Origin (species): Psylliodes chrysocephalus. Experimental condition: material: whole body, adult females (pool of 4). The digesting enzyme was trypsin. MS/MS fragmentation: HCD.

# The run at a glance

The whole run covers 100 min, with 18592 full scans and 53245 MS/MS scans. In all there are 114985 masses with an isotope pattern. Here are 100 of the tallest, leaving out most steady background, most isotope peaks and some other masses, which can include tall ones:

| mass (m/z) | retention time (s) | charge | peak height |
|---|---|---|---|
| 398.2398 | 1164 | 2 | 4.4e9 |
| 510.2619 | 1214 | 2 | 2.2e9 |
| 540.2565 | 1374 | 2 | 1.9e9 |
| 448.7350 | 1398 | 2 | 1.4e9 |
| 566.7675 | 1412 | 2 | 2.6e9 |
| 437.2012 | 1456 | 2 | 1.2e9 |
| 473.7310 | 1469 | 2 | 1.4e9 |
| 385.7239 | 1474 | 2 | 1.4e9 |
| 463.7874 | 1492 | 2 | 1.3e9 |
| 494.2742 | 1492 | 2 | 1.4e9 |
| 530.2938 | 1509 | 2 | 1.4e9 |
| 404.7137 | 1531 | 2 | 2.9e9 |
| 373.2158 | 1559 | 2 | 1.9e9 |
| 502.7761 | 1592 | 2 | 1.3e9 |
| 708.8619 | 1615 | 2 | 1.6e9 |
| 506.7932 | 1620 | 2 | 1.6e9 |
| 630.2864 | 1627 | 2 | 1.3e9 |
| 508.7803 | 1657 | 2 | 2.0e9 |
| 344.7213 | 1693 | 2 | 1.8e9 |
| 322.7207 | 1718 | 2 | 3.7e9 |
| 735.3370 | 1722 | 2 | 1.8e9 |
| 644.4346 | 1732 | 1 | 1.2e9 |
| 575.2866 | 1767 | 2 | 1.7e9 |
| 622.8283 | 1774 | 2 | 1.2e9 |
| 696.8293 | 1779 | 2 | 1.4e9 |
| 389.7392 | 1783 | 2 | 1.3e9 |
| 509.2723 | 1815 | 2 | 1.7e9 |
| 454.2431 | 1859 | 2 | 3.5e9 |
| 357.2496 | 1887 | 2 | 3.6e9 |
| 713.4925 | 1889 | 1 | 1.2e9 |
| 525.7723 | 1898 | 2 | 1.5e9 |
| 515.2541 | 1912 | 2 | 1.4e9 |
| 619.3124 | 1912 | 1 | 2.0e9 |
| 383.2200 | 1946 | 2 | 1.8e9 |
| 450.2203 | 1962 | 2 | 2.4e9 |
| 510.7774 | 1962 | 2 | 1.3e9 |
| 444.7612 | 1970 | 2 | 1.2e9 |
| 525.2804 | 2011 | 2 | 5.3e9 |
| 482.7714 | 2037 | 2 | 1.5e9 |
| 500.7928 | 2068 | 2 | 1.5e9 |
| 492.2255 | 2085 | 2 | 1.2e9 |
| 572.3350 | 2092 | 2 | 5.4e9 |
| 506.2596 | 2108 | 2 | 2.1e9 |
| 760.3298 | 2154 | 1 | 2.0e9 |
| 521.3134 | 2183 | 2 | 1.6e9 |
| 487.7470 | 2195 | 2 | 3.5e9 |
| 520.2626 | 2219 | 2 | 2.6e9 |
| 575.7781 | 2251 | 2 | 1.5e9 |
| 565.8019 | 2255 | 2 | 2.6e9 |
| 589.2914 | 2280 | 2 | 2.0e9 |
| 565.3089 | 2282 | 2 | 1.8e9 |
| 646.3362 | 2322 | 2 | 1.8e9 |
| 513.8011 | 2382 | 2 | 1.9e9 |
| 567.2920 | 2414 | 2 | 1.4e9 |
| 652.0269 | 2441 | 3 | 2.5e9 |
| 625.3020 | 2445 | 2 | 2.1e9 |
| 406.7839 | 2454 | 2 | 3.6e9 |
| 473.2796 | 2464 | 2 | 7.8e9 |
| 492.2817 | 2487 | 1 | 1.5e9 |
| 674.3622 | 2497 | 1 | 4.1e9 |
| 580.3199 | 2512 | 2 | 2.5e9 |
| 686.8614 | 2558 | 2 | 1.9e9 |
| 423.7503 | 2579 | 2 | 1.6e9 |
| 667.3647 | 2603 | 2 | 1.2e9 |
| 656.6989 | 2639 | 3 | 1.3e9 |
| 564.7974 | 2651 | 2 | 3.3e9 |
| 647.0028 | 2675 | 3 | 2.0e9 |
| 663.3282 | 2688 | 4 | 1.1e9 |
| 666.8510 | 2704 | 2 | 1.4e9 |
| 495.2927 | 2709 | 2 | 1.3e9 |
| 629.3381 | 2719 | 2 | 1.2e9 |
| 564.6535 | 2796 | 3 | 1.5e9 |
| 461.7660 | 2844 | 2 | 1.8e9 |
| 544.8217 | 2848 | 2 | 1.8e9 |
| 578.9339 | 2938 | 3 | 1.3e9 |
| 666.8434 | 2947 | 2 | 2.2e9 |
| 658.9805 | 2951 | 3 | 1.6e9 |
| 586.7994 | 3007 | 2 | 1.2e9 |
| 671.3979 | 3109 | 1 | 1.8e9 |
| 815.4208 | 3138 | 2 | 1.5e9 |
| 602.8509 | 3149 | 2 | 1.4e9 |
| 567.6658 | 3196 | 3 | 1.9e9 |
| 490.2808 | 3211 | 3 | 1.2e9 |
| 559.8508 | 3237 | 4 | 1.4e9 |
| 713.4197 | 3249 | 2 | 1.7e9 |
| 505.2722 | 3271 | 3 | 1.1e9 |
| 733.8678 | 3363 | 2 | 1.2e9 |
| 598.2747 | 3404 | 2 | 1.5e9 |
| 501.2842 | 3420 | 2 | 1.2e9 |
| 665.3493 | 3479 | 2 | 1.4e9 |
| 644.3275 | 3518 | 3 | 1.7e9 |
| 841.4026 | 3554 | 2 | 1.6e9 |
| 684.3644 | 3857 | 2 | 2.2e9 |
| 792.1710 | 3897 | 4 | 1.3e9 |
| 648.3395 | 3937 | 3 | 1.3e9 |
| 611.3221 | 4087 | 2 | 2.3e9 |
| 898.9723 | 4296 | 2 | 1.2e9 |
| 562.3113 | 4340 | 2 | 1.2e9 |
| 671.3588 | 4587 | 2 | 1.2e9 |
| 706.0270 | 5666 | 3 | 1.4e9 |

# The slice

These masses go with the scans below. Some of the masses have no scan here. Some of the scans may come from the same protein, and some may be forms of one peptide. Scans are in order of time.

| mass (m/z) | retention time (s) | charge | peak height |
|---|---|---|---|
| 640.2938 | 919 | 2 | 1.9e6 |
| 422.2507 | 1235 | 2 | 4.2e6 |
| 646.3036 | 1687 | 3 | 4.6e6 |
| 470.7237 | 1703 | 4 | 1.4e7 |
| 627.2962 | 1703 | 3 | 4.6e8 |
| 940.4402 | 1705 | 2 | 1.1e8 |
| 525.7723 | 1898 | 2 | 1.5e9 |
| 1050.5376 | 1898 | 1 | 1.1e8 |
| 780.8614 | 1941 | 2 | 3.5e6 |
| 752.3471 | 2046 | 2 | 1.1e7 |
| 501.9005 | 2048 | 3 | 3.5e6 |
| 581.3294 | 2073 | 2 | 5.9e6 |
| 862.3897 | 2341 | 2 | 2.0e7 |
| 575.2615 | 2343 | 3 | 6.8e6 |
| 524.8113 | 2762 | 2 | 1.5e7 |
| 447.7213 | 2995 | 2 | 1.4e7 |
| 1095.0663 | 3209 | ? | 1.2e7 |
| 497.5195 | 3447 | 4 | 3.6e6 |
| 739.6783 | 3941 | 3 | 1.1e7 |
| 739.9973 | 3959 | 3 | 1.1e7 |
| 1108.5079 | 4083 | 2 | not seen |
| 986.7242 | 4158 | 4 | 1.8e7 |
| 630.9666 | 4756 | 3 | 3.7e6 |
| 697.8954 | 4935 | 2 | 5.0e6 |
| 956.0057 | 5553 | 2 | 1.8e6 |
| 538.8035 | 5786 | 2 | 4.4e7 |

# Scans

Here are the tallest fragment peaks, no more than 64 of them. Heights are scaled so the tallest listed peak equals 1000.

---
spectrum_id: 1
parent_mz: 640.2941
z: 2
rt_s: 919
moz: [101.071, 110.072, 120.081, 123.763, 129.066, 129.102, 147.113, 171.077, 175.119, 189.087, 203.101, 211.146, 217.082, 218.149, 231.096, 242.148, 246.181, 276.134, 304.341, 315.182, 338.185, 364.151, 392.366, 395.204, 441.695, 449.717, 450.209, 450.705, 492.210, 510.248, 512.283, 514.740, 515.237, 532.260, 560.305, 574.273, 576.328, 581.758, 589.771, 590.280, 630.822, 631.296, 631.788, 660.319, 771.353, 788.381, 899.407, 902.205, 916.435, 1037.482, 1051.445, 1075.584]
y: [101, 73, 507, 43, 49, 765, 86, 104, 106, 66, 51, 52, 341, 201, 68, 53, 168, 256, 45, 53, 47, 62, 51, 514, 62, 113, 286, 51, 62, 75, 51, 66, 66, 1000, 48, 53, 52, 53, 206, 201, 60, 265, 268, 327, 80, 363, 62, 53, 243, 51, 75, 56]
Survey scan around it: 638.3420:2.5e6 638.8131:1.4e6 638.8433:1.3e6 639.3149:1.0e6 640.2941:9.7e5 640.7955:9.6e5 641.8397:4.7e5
Ions assigned: imm(Q) = 101.07, imm(H) = 110.07, imm(F) = 120.08, y1 = 175.12, a2 = 189.09, b2 = 217.08, internal-FQ = 276.13, y2 = 338.19, b3 = 364.15, y3 = 395.20, y7-NH3²⁺ = 450.21, b4 = 492.21, y4-NH3 = 515.24, y4 = 532.26, y9²⁺ = 589.77, precursor-H2O²⁺ = 631.30, precursor-NH3²⁺ = 631.79, y5 = 660.32, y6-NH3 = 771.35, y6 = 788.38, y7-NH3 = 899.41, y7 = 916.44
Call: TDFQQQHGYR (99%)

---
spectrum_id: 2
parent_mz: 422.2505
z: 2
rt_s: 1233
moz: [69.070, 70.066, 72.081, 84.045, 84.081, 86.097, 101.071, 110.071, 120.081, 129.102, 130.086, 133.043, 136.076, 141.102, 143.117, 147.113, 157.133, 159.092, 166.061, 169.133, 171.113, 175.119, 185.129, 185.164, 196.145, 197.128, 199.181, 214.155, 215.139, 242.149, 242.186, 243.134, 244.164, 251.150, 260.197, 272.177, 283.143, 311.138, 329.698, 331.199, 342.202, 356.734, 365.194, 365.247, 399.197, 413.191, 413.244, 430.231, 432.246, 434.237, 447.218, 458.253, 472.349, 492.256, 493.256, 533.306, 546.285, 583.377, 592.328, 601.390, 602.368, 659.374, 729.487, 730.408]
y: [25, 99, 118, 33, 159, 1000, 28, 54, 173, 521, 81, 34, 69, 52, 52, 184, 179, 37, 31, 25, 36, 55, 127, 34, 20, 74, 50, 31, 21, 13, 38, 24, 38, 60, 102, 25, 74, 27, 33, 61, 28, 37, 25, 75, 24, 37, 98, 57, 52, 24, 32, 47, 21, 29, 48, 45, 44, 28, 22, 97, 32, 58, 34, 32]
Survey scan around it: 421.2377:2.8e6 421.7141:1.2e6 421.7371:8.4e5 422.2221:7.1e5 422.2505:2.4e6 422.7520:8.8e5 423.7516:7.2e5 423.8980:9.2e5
Ions assigned: imm(V) = 72.08, imm(K-NH3) = 84.08, imm(L/I) = 86.10, y1-H2O = 129.10, y1-NH3 = 130.09, y1 = 147.11, a2 = 157.13, b2 = 185.13, precursor-H2O²⁺ = 413.24, y4 = 447.22, y5 = 546.29, y6 = 659.37, y7 = 730.41
Call: IAIVNADK (99%)

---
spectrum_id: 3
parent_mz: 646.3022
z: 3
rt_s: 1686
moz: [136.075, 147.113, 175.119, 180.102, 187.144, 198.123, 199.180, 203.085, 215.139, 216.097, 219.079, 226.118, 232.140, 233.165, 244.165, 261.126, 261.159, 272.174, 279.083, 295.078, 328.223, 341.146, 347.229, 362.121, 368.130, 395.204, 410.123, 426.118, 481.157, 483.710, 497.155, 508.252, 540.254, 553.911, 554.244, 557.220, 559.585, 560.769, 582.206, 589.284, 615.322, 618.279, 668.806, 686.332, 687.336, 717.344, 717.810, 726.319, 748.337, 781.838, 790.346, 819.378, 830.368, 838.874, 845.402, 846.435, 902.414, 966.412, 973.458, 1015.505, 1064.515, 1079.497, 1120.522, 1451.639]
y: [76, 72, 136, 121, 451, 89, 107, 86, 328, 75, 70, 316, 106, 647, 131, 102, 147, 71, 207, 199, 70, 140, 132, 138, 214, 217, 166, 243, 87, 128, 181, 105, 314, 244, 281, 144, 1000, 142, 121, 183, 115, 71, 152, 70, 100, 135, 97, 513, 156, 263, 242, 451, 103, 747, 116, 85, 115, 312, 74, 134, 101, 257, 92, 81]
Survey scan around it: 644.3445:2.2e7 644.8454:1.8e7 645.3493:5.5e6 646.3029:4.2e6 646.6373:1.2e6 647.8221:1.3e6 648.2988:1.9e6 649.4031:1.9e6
Ions assigned: imm(Y) = 136.08, y1 = 175.12, a2 = 233.17, b2 = 261.16, internal-PQD = 341.15, y3 = 395.20, internal-PQDTD = 557.22, y13³⁺ = 559.59, y8²⁺ = 560.77, y4 = 589.28, y9²⁺ = 618.28, y10²⁺ = 668.81, y5 = 717.34, y11-NH3²⁺ = 717.81, y11²⁺ = 726.32, y12-NH3²⁺ = 781.84, y12²⁺ = 790.35, y13-NH3²⁺ = 830.37, y13²⁺ = 838.87, y6 = 845.40, y7 = 973.46, y8 = 1120.52, y11 = 1451.64
Call: FIPQDTDFQQQH[Carbamidomethyl]GYR (75%)

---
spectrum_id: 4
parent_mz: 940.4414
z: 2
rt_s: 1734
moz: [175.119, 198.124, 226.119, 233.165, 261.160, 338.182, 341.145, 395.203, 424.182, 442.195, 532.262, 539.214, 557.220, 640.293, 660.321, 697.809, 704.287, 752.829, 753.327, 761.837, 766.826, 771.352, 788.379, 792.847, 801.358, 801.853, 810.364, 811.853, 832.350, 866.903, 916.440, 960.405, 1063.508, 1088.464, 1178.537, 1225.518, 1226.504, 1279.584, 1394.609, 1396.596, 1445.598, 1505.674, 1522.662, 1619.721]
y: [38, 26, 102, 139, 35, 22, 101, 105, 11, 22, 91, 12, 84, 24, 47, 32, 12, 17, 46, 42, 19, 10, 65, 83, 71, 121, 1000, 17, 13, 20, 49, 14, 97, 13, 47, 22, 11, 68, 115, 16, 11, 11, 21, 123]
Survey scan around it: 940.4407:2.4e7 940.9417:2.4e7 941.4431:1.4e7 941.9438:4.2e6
Against scan 1, this peptide measures about 600.29 Da heavier. The peaks in common include scan 1's y1, y2, y3, y4, y5, y6 and y7.
Ions assigned: y1 = 175.12, internal-PQ-CO = 198.12, internal-PQ = 226.12, a2 = 233.17, b2 = 261.16, y2 = 338.18, internal-PQD = 341.15, y3 = 395.20, internal-PQDT = 442.20, y4 = 532.26, internal-PQDTD = 557.22, y10²⁺ = 640.29, y5 = 660.32, y11²⁺ = 697.81, internal-PQDTDF = 704.29, y12-H2O²⁺ = 752.83, y12-NH3²⁺ = 753.33, y12²⁺ = 761.84, y6-NH3 = 771.35, y6 = 788.38, y13-H2O²⁺ = 801.36, y13-NH3²⁺ = 801.85, y13²⁺ = 810.36, y14²⁺ = 866.90, y7 = 916.44, y8 = 1063.51, y9 = 1178.54, y10 = 1279.58, y11 = 1394.61, y12 = 1522.66, y13 = 1619.72
Call: FIPQDTDFQQQHGYR (99%)

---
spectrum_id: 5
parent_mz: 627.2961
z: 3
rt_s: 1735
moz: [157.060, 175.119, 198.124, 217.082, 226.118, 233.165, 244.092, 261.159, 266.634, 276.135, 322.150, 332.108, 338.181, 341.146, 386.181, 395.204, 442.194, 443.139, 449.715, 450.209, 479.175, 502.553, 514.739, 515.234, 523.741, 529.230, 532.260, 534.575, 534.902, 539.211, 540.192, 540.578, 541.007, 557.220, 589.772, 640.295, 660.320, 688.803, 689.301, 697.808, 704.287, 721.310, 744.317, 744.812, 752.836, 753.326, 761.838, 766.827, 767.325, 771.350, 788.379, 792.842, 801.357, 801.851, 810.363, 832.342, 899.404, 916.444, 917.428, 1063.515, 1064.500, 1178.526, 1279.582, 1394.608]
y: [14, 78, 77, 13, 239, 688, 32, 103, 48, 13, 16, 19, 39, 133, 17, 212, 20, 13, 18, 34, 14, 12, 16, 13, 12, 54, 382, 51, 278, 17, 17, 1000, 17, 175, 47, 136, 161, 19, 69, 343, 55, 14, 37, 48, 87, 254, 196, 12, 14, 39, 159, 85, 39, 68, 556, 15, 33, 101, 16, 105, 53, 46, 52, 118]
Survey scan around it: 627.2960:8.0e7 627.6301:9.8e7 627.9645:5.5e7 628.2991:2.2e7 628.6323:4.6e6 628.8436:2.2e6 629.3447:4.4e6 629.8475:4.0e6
Same neutral mass as scan 4, in a different charge state and at about the same time. The peaks in common include scan 4's y8, y9, y10, y10²⁺, y11, y11²⁺, y12²⁺ and y13²⁺.
Ions assigned: y1 = 175.12, internal-PQ-CO = 198.12, internal-DT = 217.08, internal-PQ = 226.12, a2 = 233.17, internal-QD = 244.09, b2 = 261.16, y4²⁺ = 266.63, internal-FQ = 276.14, y5-NH3²⁺ = 322.15, internal-DTD = 332.11, y2 = 338.18, internal-PQD = 341.15, y6-NH3²⁺ = 386.18, y3 = 395.20, internal-PQDT = 442.19, y7-NH3²⁺ = 450.21, internal-DTDF = 479.18, y4-NH3 = 515.23, y8-NH3²⁺ = 523.74, y4 = 532.26, y13³⁺ = 540.58, internal-PQDTD = 557.22, y9²⁺ = 589.77, y10²⁺ = 640.30, y5 = 660.32, y11-H2O²⁺ = 688.80, y11-NH3²⁺ = 689.30, y11²⁺ = 697.81, internal-PQDTDF = 704.29, y12-H2O²⁺ = 752.84, y12-NH3²⁺ = 753.33, y12²⁺ = 761.84, y6-NH3 = 771.35, y6 = 788.38, y13-H2O²⁺ = 801.36, y13-NH3²⁺ = 801.85, y13²⁺ = 810.36, y7-NH3 = 899.40, y7 = 916.44, y8 = 1063.52, y9 = 1178.53, y10 = 1279.58, y11 = 1394.61
Call: FIPQDTDFQQQHGYR (99%)

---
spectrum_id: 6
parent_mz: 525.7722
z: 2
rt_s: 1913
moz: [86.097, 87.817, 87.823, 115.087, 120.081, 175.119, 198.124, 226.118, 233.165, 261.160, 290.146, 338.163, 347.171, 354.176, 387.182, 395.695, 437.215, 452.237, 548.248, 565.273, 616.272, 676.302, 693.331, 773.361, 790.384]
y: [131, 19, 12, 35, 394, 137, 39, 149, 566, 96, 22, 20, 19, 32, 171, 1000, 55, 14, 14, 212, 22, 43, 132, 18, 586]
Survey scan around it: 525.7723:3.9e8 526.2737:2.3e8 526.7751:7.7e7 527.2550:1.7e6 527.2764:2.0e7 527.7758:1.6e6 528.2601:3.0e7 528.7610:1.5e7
Ions assigned: imm(L/I) = 86.10, imm(F) = 120.08, y1 = 175.12, internal-PQ-CO = 198.12, internal-PQ = 226.12, a2 = 233.17, b2 = 261.16, y2 = 290.15, y5-H2O²⁺ = 338.16, y5²⁺ = 347.17, internal-PQQ = 354.18, y6-NH3²⁺ = 387.18, y6²⁺ = 395.70, y3 = 437.22, y7²⁺ = 452.24, y4-NH3 = 548.25, y4 = 565.27, internal-PQQFD = 616.27, y5-NH3 = 676.30, y5 = 693.33, y6-NH3 = 773.36, y6 = 790.38
Call: FLPQQFDR (99%)

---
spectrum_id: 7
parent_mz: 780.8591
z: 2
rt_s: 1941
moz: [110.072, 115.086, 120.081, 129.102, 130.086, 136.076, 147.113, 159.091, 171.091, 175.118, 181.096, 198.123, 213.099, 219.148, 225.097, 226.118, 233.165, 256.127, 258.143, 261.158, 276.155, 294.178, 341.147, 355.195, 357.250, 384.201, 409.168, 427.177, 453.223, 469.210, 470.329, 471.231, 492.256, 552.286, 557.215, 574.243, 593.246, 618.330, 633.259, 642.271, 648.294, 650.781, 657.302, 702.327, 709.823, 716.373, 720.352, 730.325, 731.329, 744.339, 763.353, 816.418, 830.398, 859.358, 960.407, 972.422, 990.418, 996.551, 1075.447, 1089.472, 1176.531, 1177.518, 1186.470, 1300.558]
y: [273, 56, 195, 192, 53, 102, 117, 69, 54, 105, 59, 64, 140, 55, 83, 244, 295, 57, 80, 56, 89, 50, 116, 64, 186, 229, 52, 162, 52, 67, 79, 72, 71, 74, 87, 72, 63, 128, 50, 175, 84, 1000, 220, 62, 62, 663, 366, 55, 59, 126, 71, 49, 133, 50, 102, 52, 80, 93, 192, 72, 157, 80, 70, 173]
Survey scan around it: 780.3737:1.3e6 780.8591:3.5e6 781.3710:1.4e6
Compared with scan 5, the neutral mass is about 319.16 Da lighter. Recurring here: that scan's b2. Shifted by that mass: scan 5's y4 to 213.10 (y2 here), y6 to 469.21 (y4 here), y8 to 744.34 (y6 here), y9 to 859.36 (y7 here), y10 to 960.41 (y8 here).
Ions assigned: imm(H) = 110.07, imm(F) = 120.08, y2 = 213.10, a2 = 233.17, b2 = 261.16, internal-PQD = 341.15, y4 = 469.21, internal-PQDTD = 557.22, y10-H2O²⁺ = 593.25, y11-NH3²⁺ = 642.27, y11²⁺ = 650.78, y6 = 744.34, y7 = 859.36, y8 = 960.41, y9 = 1075.45, y10-NH3 = 1186.47, y11 = 1300.56
Call: FIPQDTDFQQQHG (99%)

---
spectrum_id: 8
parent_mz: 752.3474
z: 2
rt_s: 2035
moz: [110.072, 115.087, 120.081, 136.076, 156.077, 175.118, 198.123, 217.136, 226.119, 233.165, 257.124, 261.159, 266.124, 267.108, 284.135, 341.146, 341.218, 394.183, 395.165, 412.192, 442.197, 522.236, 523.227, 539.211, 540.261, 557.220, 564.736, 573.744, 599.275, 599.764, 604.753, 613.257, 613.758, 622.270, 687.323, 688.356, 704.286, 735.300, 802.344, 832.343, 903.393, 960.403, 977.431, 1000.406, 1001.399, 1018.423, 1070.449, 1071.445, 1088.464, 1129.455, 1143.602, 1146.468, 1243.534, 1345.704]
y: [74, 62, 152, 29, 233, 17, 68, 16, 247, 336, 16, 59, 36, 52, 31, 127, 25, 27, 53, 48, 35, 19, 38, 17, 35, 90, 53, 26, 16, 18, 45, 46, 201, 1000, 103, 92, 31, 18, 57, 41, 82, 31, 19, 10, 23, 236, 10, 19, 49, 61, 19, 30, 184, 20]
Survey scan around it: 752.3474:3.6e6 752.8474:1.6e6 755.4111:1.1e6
Against scan 7, the neutral mass is about 57.02 Da lighter. Shared peaks include that scan's b2. Moved by the same mass: that scan's y2 to 156.08 (y1 here), y4 to 412.19 (y3 here), y6 to 687.32 (y5 here), y7 to 802.34 (y6 here), y8 to 903.39 (y7 here).
Ions assigned: imm(H) = 110.07, imm(F) = 120.08, y1 = 156.08, internal-PQ-CO = 198.12, internal-PQ = 226.12, a2 = 233.17, internal-QQ = 257.12, b2 = 261.16, y2-H2O = 266.12, y2-NH3 = 267.11, y2 = 284.14, internal-PQD = 341.15, y3-H2O = 394.18, y3-NH3 = 395.17, y3 = 412.19, y4-NH3 = 523.23, internal-PQDTD = 557.22, y9-H2O²⁺ = 564.74, y9²⁺ = 573.74, y10-H2O²⁺ = 613.26, y10-NH3²⁺ = 613.76, y10²⁺ = 622.27, y5 = 687.32, internal-PQDTDF = 704.29, y6 = 802.34, y7 = 903.39, y8-H2O = 1000.41, y8-NH3 = 1001.40, y8 = 1018.42, y9-NH3 = 1129.46, y9 = 1146.47, y10 = 1243.53
Call: FIPQDTDFQQQH (99%)

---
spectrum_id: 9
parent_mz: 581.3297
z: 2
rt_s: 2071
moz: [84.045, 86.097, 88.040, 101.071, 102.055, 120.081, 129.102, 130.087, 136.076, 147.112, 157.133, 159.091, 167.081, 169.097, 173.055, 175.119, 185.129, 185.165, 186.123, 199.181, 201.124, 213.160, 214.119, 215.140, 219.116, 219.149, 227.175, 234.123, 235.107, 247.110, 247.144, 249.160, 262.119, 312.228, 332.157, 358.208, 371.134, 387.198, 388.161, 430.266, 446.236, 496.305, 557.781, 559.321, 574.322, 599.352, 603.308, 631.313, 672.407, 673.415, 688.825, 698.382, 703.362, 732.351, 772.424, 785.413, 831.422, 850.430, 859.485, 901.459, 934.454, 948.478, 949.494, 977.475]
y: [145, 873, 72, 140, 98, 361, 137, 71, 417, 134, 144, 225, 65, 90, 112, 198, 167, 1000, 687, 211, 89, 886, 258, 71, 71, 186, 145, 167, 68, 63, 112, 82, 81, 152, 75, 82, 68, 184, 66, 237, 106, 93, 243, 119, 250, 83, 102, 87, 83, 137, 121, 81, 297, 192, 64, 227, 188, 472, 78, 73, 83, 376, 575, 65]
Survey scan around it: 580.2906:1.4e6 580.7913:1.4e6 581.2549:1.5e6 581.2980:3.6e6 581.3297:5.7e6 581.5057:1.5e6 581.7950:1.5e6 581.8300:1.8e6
Ions assigned: imm(E-H2O) = 84.05, imm(L/I) = 86.10, imm(E) = 102.06, imm(F) = 120.08, y1-H2O = 129.10, y1-NH3 = 130.09, y1 = 147.11, a2 = 185.17, b2 = 213.16, internal-VF-CO = 219.15, internal-VF = 247.14, b3 = 312.23, y4 = 430.27, y6 = 574.32, y7 = 703.36, y8 = 850.43, y9 = 949.49
Call: VIVFEGSPSVK (99%)

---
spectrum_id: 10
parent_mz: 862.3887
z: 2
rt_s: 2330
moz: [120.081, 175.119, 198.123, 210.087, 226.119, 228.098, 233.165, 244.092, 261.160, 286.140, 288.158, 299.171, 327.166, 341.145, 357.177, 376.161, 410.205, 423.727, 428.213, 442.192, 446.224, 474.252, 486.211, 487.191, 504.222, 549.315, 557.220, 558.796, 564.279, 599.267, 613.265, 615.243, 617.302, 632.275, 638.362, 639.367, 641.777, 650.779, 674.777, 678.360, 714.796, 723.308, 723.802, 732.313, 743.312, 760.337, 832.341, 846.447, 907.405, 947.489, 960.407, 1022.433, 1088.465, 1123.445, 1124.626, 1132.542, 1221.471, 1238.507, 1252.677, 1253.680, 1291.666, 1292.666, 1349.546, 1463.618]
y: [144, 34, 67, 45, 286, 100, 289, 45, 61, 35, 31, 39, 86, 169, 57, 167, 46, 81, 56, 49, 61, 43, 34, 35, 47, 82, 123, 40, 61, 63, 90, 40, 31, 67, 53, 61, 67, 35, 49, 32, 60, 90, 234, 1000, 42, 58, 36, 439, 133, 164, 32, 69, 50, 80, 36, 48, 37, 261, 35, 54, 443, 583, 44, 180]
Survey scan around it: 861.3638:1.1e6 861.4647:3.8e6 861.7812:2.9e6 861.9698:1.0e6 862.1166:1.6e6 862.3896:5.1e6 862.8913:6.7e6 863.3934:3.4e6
Compared with scan 5, the neutral mass is about 156.10 Da lighter. Recurring here: scan 5's b2. Shifted by that mass: scan 5's y4 to 376.16 (y3 here), y5 to 504.22 (y4 here), y6 to 632.28 (y5 here), y7 to 760.34 (y6 here), y8 to 907.41 (y7 here).
Ions assigned: imm(F) = 120.08, internal-PQ-CO = 198.12, internal-PQ = 226.12, a2 = 233.17, internal-QD = 244.09, b2 = 261.16, internal-PQD = 341.15, y3 = 376.16, internal-PQDT = 442.19, y4-H2O = 486.21, y4-NH3 = 487.19, y4 = 504.22, internal-PQDTD = 557.22, y5 = 632.28, y11-H2O²⁺ = 674.78, y12-H2O²⁺ = 723.31, y12-NH3²⁺ = 723.80, y12²⁺ = 732.31, y6-NH3 = 743.31, y6 = 760.34, y7 = 907.41, y8 = 1022.43, y10-NH3 = 1221.47, y10 = 1238.51, y11-NH3 = 1349.55, y12 = 1463.62
Call: FIPQDTDFQQQHGY (99%)

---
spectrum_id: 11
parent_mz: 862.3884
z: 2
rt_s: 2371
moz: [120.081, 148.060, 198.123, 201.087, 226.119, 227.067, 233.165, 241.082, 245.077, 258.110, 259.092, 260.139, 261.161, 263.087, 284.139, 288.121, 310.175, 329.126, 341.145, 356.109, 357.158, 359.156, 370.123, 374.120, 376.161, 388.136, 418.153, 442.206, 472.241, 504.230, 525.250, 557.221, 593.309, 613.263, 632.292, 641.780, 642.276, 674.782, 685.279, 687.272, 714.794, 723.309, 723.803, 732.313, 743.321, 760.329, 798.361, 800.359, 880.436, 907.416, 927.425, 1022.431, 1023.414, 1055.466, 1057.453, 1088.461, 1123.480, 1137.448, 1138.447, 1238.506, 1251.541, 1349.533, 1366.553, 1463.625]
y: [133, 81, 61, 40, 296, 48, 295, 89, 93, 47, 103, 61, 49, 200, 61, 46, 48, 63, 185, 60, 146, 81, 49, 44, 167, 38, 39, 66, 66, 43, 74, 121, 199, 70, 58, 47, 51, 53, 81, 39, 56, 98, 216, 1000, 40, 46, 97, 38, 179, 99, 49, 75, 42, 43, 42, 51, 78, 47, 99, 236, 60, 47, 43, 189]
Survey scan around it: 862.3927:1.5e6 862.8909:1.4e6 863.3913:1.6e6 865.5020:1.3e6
Same precursor as scan 10. Recurring here: that scan's y3, y4, y6, y7, y8, y10, y12 and y12²⁺.
Ions assigned: imm(F) = 120.08, internal-PQ-CO = 198.12, internal-PQ = 226.12, a2 = 233.17, b2 = 261.16, internal-PQD = 341.15, y3 = 376.16, y4 = 504.23, internal-PQDTD = 557.22, y11-H2O²⁺ = 674.78, y12-H2O²⁺ = 723.31, y12-NH3²⁺ = 723.80, y12²⁺ = 732.31, y6-NH3 = 743.32, y6 = 760.33, b7-NH3 = 800.36, y7 = 907.42, y8 = 1022.43, y9 = 1123.48, y10 = 1238.51, y11-NH3 = 1349.53, y11 = 1366.55, y12 = 1463.63
Call: FIPQDTDFQQQHGY (99%)

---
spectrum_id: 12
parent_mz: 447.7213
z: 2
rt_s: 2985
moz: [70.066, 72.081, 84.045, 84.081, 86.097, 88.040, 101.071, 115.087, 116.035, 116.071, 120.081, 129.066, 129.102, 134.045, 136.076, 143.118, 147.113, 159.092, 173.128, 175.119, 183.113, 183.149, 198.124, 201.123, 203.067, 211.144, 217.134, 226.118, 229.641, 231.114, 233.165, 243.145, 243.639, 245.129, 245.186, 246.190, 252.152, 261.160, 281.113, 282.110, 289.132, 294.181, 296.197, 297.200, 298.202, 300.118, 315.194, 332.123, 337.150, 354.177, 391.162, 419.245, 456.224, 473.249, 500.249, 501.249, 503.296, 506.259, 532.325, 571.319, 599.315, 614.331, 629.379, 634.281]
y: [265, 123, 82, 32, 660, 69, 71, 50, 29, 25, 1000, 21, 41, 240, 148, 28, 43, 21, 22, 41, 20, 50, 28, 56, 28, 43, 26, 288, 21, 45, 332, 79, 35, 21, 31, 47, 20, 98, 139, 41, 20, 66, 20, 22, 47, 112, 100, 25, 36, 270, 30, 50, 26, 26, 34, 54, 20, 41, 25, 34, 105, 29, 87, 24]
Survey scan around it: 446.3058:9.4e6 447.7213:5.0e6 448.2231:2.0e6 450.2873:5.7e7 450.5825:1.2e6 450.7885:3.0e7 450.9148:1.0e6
Ions assigned: nothing assigned
Call: none found

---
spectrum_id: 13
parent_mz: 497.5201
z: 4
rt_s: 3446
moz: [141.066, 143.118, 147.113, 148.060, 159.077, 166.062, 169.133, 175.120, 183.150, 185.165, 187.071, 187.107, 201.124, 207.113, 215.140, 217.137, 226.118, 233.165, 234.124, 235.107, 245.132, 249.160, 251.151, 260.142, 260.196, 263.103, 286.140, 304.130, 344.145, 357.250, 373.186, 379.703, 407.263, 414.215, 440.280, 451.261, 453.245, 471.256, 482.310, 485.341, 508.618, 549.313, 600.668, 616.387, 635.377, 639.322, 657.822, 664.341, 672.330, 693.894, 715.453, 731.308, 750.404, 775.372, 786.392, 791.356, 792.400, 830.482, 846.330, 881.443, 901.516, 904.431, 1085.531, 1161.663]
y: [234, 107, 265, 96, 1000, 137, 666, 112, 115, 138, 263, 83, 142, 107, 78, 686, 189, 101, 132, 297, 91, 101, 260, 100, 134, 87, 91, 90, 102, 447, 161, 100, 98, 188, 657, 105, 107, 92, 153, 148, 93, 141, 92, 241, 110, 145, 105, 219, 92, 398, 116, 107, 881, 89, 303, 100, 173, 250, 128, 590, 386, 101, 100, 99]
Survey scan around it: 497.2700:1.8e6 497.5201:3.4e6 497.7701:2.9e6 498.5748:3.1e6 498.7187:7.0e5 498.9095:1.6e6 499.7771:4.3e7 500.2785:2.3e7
Ions assigned: y1 = 147.11, a2 = 159.08, b2 = 187.07, y2 = 260.20, internal-ADV = 286.14, y3 = 357.25, internal-PQF = 373.19, internal-YIH = 414.22, y8²⁺ = 451.26, y4 = 485.34, y13³⁺ = 508.62, y15³⁺ = 600.67, y5 = 616.39, internal-PQFIAD = 672.33, y12²⁺ = 693.89, y6 = 715.45, y7 = 830.48, y8 = 901.52, b9 = 1085.53, y10 = 1161.66
Call: DAYIHPQFIADVMKPLK isolated at M+1 (99%)

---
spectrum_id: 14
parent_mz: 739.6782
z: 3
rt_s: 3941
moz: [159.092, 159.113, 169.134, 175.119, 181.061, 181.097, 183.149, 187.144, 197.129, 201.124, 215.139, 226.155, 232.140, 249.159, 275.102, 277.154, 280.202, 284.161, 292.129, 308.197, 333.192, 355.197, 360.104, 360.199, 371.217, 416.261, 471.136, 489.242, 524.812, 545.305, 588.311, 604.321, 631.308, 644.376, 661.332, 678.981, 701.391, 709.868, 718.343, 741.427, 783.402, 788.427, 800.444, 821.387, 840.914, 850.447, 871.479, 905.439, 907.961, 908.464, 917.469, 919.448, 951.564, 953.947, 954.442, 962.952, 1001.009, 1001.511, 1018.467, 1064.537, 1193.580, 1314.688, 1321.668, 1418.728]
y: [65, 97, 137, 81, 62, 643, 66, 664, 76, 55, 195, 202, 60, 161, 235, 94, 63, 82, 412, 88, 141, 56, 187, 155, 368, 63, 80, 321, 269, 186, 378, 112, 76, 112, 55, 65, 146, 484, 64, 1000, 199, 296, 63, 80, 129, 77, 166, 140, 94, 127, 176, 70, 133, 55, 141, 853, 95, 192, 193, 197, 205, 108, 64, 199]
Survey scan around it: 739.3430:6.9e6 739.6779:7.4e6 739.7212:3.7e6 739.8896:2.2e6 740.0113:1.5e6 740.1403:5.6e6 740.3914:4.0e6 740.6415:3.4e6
Ions assigned: y1 = 175.12, y2 = 232.14, b2-NH3 = 275.10, b2 = 292.13, y3 = 360.20, y4 = 489.24, y5 = 588.31, y6 = 701.39, y7 = 788.43, y8 = 917.47, y9 = 1064.54, y10 = 1193.58
Call: YQNEDFPQEFESLVEQGR isolated at M+2 (85%)

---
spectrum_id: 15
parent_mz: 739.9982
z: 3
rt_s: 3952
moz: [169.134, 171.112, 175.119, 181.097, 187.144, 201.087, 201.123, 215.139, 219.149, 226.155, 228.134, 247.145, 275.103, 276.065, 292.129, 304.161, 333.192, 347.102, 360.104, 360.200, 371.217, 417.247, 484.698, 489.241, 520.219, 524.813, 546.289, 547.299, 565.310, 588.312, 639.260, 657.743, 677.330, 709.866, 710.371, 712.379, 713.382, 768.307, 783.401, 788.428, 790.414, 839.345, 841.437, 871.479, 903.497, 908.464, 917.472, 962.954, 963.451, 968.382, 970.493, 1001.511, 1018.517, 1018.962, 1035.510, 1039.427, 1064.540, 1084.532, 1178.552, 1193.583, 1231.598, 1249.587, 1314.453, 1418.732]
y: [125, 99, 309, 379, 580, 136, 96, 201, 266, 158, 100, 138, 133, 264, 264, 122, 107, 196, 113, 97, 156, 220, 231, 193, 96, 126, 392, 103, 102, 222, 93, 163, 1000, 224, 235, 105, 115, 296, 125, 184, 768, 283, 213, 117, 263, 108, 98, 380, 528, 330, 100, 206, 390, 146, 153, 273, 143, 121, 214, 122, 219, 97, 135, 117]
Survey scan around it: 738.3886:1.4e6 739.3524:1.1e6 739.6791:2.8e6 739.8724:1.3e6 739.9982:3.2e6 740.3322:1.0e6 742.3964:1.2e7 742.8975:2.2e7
Ions assigned: y1 = 175.12, b2-NH3 = 275.10, b2 = 292.13, y3 = 360.20, y4 = 489.24, y5 = 588.31, y7 = 788.43, y8 = 917.47, y9 = 1064.54, y10 = 1193.58
Call: YQN[Deamidated]EDFPQEFESLVEQGR isolated at M+2 (70%) / YQNEDFPQ[Deamidated]EFESLVEQGR isolated at M+2 (15%)

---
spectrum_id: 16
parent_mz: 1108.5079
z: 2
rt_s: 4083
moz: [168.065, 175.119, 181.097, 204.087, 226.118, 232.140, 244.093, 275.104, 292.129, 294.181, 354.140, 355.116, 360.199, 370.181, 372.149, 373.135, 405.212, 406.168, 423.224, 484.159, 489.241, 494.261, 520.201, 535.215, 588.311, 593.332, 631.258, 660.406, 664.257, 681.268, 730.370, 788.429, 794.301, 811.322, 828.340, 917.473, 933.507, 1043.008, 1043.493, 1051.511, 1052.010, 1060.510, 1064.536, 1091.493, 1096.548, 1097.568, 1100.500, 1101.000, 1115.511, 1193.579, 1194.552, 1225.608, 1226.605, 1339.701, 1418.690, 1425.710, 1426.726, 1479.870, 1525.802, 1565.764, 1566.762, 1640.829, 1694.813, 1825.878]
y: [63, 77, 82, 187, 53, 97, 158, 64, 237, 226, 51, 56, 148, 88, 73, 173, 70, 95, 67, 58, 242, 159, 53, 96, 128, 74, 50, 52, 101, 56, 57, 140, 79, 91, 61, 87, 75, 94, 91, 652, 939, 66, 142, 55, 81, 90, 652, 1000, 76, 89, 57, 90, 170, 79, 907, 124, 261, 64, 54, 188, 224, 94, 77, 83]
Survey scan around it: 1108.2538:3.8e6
Ions assigned: y1 = 175.12, y2 = 232.14, b2-NH3 = 275.10, b2 = 292.13, internal-QNE-H2O = 354.14, y3 = 360.20, internal-QNE = 372.15, b3 = 406.17, y4 = 489.24, b4 = 535.22, y5 = 588.31, y7 = 788.43, y8 = 917.47, y9 = 1064.54, y10 = 1193.58, y12 = 1418.69, y13 = 1565.76, y13 M+1 = 1566.76
Call: YQNEDFPQEFESLVEQGR isolated at M+1 (99%)

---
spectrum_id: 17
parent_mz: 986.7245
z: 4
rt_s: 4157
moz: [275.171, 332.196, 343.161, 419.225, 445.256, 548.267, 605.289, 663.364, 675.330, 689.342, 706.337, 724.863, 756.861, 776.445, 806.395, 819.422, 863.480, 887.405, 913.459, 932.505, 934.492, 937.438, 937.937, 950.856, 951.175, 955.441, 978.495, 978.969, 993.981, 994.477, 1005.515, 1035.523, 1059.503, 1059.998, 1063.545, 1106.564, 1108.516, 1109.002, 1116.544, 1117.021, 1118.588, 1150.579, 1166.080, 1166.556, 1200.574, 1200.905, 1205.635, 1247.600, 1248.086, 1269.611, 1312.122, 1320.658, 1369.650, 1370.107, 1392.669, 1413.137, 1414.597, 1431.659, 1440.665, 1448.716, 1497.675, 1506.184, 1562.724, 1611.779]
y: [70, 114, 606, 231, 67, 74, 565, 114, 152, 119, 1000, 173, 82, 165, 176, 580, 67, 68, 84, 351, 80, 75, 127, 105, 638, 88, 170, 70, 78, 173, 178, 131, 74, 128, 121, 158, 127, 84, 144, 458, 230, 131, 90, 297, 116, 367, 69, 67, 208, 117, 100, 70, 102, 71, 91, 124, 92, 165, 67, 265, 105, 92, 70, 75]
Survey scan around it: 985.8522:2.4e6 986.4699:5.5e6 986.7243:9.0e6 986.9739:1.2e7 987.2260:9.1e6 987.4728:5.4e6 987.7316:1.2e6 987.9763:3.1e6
Ions assigned: nothing assigned
Call: none found

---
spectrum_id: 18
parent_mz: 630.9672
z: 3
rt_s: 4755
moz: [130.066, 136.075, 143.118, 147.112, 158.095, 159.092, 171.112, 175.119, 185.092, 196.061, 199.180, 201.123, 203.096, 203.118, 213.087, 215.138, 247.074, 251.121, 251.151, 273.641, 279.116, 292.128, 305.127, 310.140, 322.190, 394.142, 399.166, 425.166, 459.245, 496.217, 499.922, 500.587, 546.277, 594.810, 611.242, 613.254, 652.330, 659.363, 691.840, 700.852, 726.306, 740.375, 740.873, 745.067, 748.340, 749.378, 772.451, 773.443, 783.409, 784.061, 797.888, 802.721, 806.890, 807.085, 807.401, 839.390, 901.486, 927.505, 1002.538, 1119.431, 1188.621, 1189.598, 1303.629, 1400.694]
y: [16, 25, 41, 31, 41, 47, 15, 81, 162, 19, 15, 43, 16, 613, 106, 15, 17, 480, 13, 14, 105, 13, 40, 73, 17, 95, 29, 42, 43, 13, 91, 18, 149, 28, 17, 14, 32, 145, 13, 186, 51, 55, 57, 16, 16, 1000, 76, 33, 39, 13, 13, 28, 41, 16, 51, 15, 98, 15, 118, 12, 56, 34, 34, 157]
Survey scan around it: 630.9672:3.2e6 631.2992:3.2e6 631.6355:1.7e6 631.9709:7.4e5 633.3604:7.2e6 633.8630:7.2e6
Ions assigned: y1-NH3 = 158.10, imm(W) = 159.09, y1 = 175.12, internal-DP-CO = 185.09, internal-LS = 201.12, internal-DP = 213.09, internal-MD = 247.07, a2 = 251.12, y4²⁺ = 273.64, b2 = 279.12, internal-DPP = 310.14, y2 = 322.19, b3 = 394.14, internal-PDW = 399.17, internal-DPPD = 425.17, y3 = 459.25, internal-PPDW = 496.22, y12³⁺ = 499.92, y4 = 546.28, y9²⁺ = 594.81, y10²⁺ = 652.33, y5 = 659.36, y11-H2O²⁺ = 691.84, y11²⁺ = 700.85, internal-PPDWTE = 726.31, y12-H2O²⁺ = 740.38, y12-NH3²⁺ = 740.87, y12²⁺ = 749.38, y6 = 772.45, y13-H2O²⁺ = 797.89, y13²⁺ = 806.89, y7 = 901.49, y8 = 1002.54, b9 = 1119.43, y9 = 1188.62, y10 = 1303.63, y11 = 1400.69
Call: FMDPPDWTEILSHFR (99%)

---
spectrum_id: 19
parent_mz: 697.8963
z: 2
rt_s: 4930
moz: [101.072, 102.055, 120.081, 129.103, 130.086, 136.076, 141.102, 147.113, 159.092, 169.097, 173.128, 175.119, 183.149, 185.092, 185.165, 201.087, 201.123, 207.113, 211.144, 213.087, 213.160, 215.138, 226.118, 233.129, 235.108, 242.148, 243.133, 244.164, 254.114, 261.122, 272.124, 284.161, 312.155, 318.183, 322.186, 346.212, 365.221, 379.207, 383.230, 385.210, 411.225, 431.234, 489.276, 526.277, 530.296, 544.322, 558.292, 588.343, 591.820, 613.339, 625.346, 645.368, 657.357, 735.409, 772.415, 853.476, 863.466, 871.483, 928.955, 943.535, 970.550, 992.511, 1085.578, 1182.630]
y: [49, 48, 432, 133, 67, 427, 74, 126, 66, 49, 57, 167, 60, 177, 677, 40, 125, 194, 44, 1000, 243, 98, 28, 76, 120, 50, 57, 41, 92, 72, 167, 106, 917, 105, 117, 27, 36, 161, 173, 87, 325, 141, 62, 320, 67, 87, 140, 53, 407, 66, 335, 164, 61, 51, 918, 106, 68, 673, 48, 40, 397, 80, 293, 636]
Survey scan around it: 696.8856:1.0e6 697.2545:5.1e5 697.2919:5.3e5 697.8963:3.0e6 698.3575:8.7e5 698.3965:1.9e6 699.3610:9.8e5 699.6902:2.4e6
Ions assigned: nothing assigned
Call: no reliable match

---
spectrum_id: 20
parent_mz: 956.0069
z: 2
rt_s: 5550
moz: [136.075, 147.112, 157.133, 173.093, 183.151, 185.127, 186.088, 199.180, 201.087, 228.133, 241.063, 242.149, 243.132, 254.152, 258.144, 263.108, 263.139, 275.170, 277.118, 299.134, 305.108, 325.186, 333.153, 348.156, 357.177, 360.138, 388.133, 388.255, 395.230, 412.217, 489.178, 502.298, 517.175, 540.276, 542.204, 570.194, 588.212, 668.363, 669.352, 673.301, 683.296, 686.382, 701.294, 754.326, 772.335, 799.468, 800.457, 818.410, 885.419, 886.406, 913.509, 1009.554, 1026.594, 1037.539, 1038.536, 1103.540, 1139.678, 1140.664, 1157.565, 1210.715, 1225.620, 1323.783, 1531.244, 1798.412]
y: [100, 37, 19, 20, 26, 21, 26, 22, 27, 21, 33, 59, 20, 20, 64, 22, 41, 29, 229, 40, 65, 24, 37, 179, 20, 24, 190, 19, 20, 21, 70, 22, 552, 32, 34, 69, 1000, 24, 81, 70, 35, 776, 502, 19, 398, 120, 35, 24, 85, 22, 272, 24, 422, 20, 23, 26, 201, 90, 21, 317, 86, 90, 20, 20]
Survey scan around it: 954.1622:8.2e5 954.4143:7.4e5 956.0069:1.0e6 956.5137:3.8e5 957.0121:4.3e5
Ions assigned: y1 = 147.11, internal-AI-CO = 157.13, internal-EA-CO = 173.09, internal-AI = 185.13, internal-EA = 201.09, internal-IN = 228.13, b2 = 241.06, internal-LQ = 242.15, y2-NH3 = 258.14, y2 = 275.17, internal-FE = 277.12, internal-PSN = 299.13, internal-NLP = 325.19, internal-FEA = 348.16, a3 = 360.14, b3 = 388.13, y3 = 388.26, internal-NLPS = 412.22, a4 = 489.18, y4 = 502.30, b4 = 517.18, internal-PSNLQ = 540.28, b5-H2O = 570.19, b5 = 588.21, y6-H2O = 668.36, y6-NH3 = 669.35, a6 = 673.30, y6 = 686.38, b6 = 701.29, b7-H2O = 754.33, b7 = 772.34, y7 = 799.47, b8 = 885.42, y8 = 913.51, y9-NH3 = 1009.55, y9 = 1026.59, y10 = 1139.68, y11 = 1210.72, b11 = 1225.62, y12 = 1323.78
Call: C[Pyro-carbamidomethyl]PFEAIAIINLPSNLQK (75%)

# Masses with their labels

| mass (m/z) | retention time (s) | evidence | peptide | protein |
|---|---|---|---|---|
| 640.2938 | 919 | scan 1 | TDFQQQHGYR | Uncharacterized protein (A0A9P0CI49) |
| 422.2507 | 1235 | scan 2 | IAIVNADK | ATP-binding cassette sub-family E member 1 (A0A9P0CXC8) |
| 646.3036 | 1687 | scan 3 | FIPQDTDFQQQH[Carbamidomethyl]GYR (uncertain) | Uncharacterized protein (A0A9P0CI49), if the peptide is right |
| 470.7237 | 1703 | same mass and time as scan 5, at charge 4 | FIPQDTDFQQQHGYR | Uncharacterized protein (A0A9P0CI49) |
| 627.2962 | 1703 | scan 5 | FIPQDTDFQQQHGYR | Uncharacterized protein (A0A9P0CI49) |
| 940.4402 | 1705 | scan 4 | FIPQDTDFQQQHGYR | Uncharacterized protein (A0A9P0CI49) |
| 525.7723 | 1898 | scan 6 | FLPQQFDR | Uncharacterized protein (A0A9P0CI49) |
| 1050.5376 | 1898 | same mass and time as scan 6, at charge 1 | FLPQQFDR | Uncharacterized protein (A0A9P0CI49) |
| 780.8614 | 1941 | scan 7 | FIPQDTDFQQQHG | Uncharacterized protein (A0A9P0CI49) |
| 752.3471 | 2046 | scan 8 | FIPQDTDFQQQH | Uncharacterized protein (A0A9P0CI49) |
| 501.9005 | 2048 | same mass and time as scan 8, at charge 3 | FIPQDTDFQQQH | Uncharacterized protein (A0A9P0CI49) |
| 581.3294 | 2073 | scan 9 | VIVFEGSPSVK | ATP-binding cassette sub-family E member 1 (A0A9P0CXC8) |
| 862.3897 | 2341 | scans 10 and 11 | FIPQDTDFQQQHGY | Uncharacterized protein (A0A9P0CI49) |
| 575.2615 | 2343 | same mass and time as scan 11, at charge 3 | FIPQDTDFQQQHGY | Uncharacterized protein (A0A9P0CI49) |
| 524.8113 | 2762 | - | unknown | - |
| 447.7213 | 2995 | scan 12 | unknown | - |
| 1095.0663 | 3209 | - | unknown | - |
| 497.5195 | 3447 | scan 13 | DAYIHPQFIADVMKPLK isolated at M+1 | ATP-binding cassette sub-family E member 1 (A0A9P0CXC8) |
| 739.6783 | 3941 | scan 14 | YQNEDFPQEFESLVEQGR isolated at M+2 | Uncharacterized protein (A0A9P0CI49) |
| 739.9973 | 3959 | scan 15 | YQN[Deamidated]EDFPQEFESLVEQGR isolated at M+2 (uncertain) | Uncharacterized protein (A0A9P0CI49) |
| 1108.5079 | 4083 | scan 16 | YQNEDFPQEFESLVEQGR isolated at M+1 | Uncharacterized protein (A0A9P0CI49) |
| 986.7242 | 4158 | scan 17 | unknown | - |
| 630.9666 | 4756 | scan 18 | FMDPPDWTEILSHFR | ATP-binding cassette sub-family E member 1 (A0A9P0CXC8) |
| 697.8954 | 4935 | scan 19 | unknown | - |
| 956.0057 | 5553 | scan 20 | C[Pyro-carbamidomethyl]PFEAIAIINLPSNLQK (uncertain) | ATP-binding cassette sub-family E member 1 (A0A9P0CXC8), if the peptide is right |
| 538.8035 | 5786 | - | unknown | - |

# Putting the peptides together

- Scans 1, 4, 5, 6, 7, 8, 10, 11, 14, 15 and 16: 7 peptides of Uncharacterized protein (PSYICH_LOCUS2143, A0A9P0CI49). These scans cover residues 321-346 and 352-366 of its 372 residues. Scan 3 may belong here too.
- Scans 2, 9, 13 and 18: 4 peptides of ATP-binding cassette sub-family E member 1 (PSYICH_LOCUS8465, A0A9P0CXC8). These scans cover residues 16-23, 142-156, 443-459 and 541-551 of its 608 residues. Scan 20 may belong here too.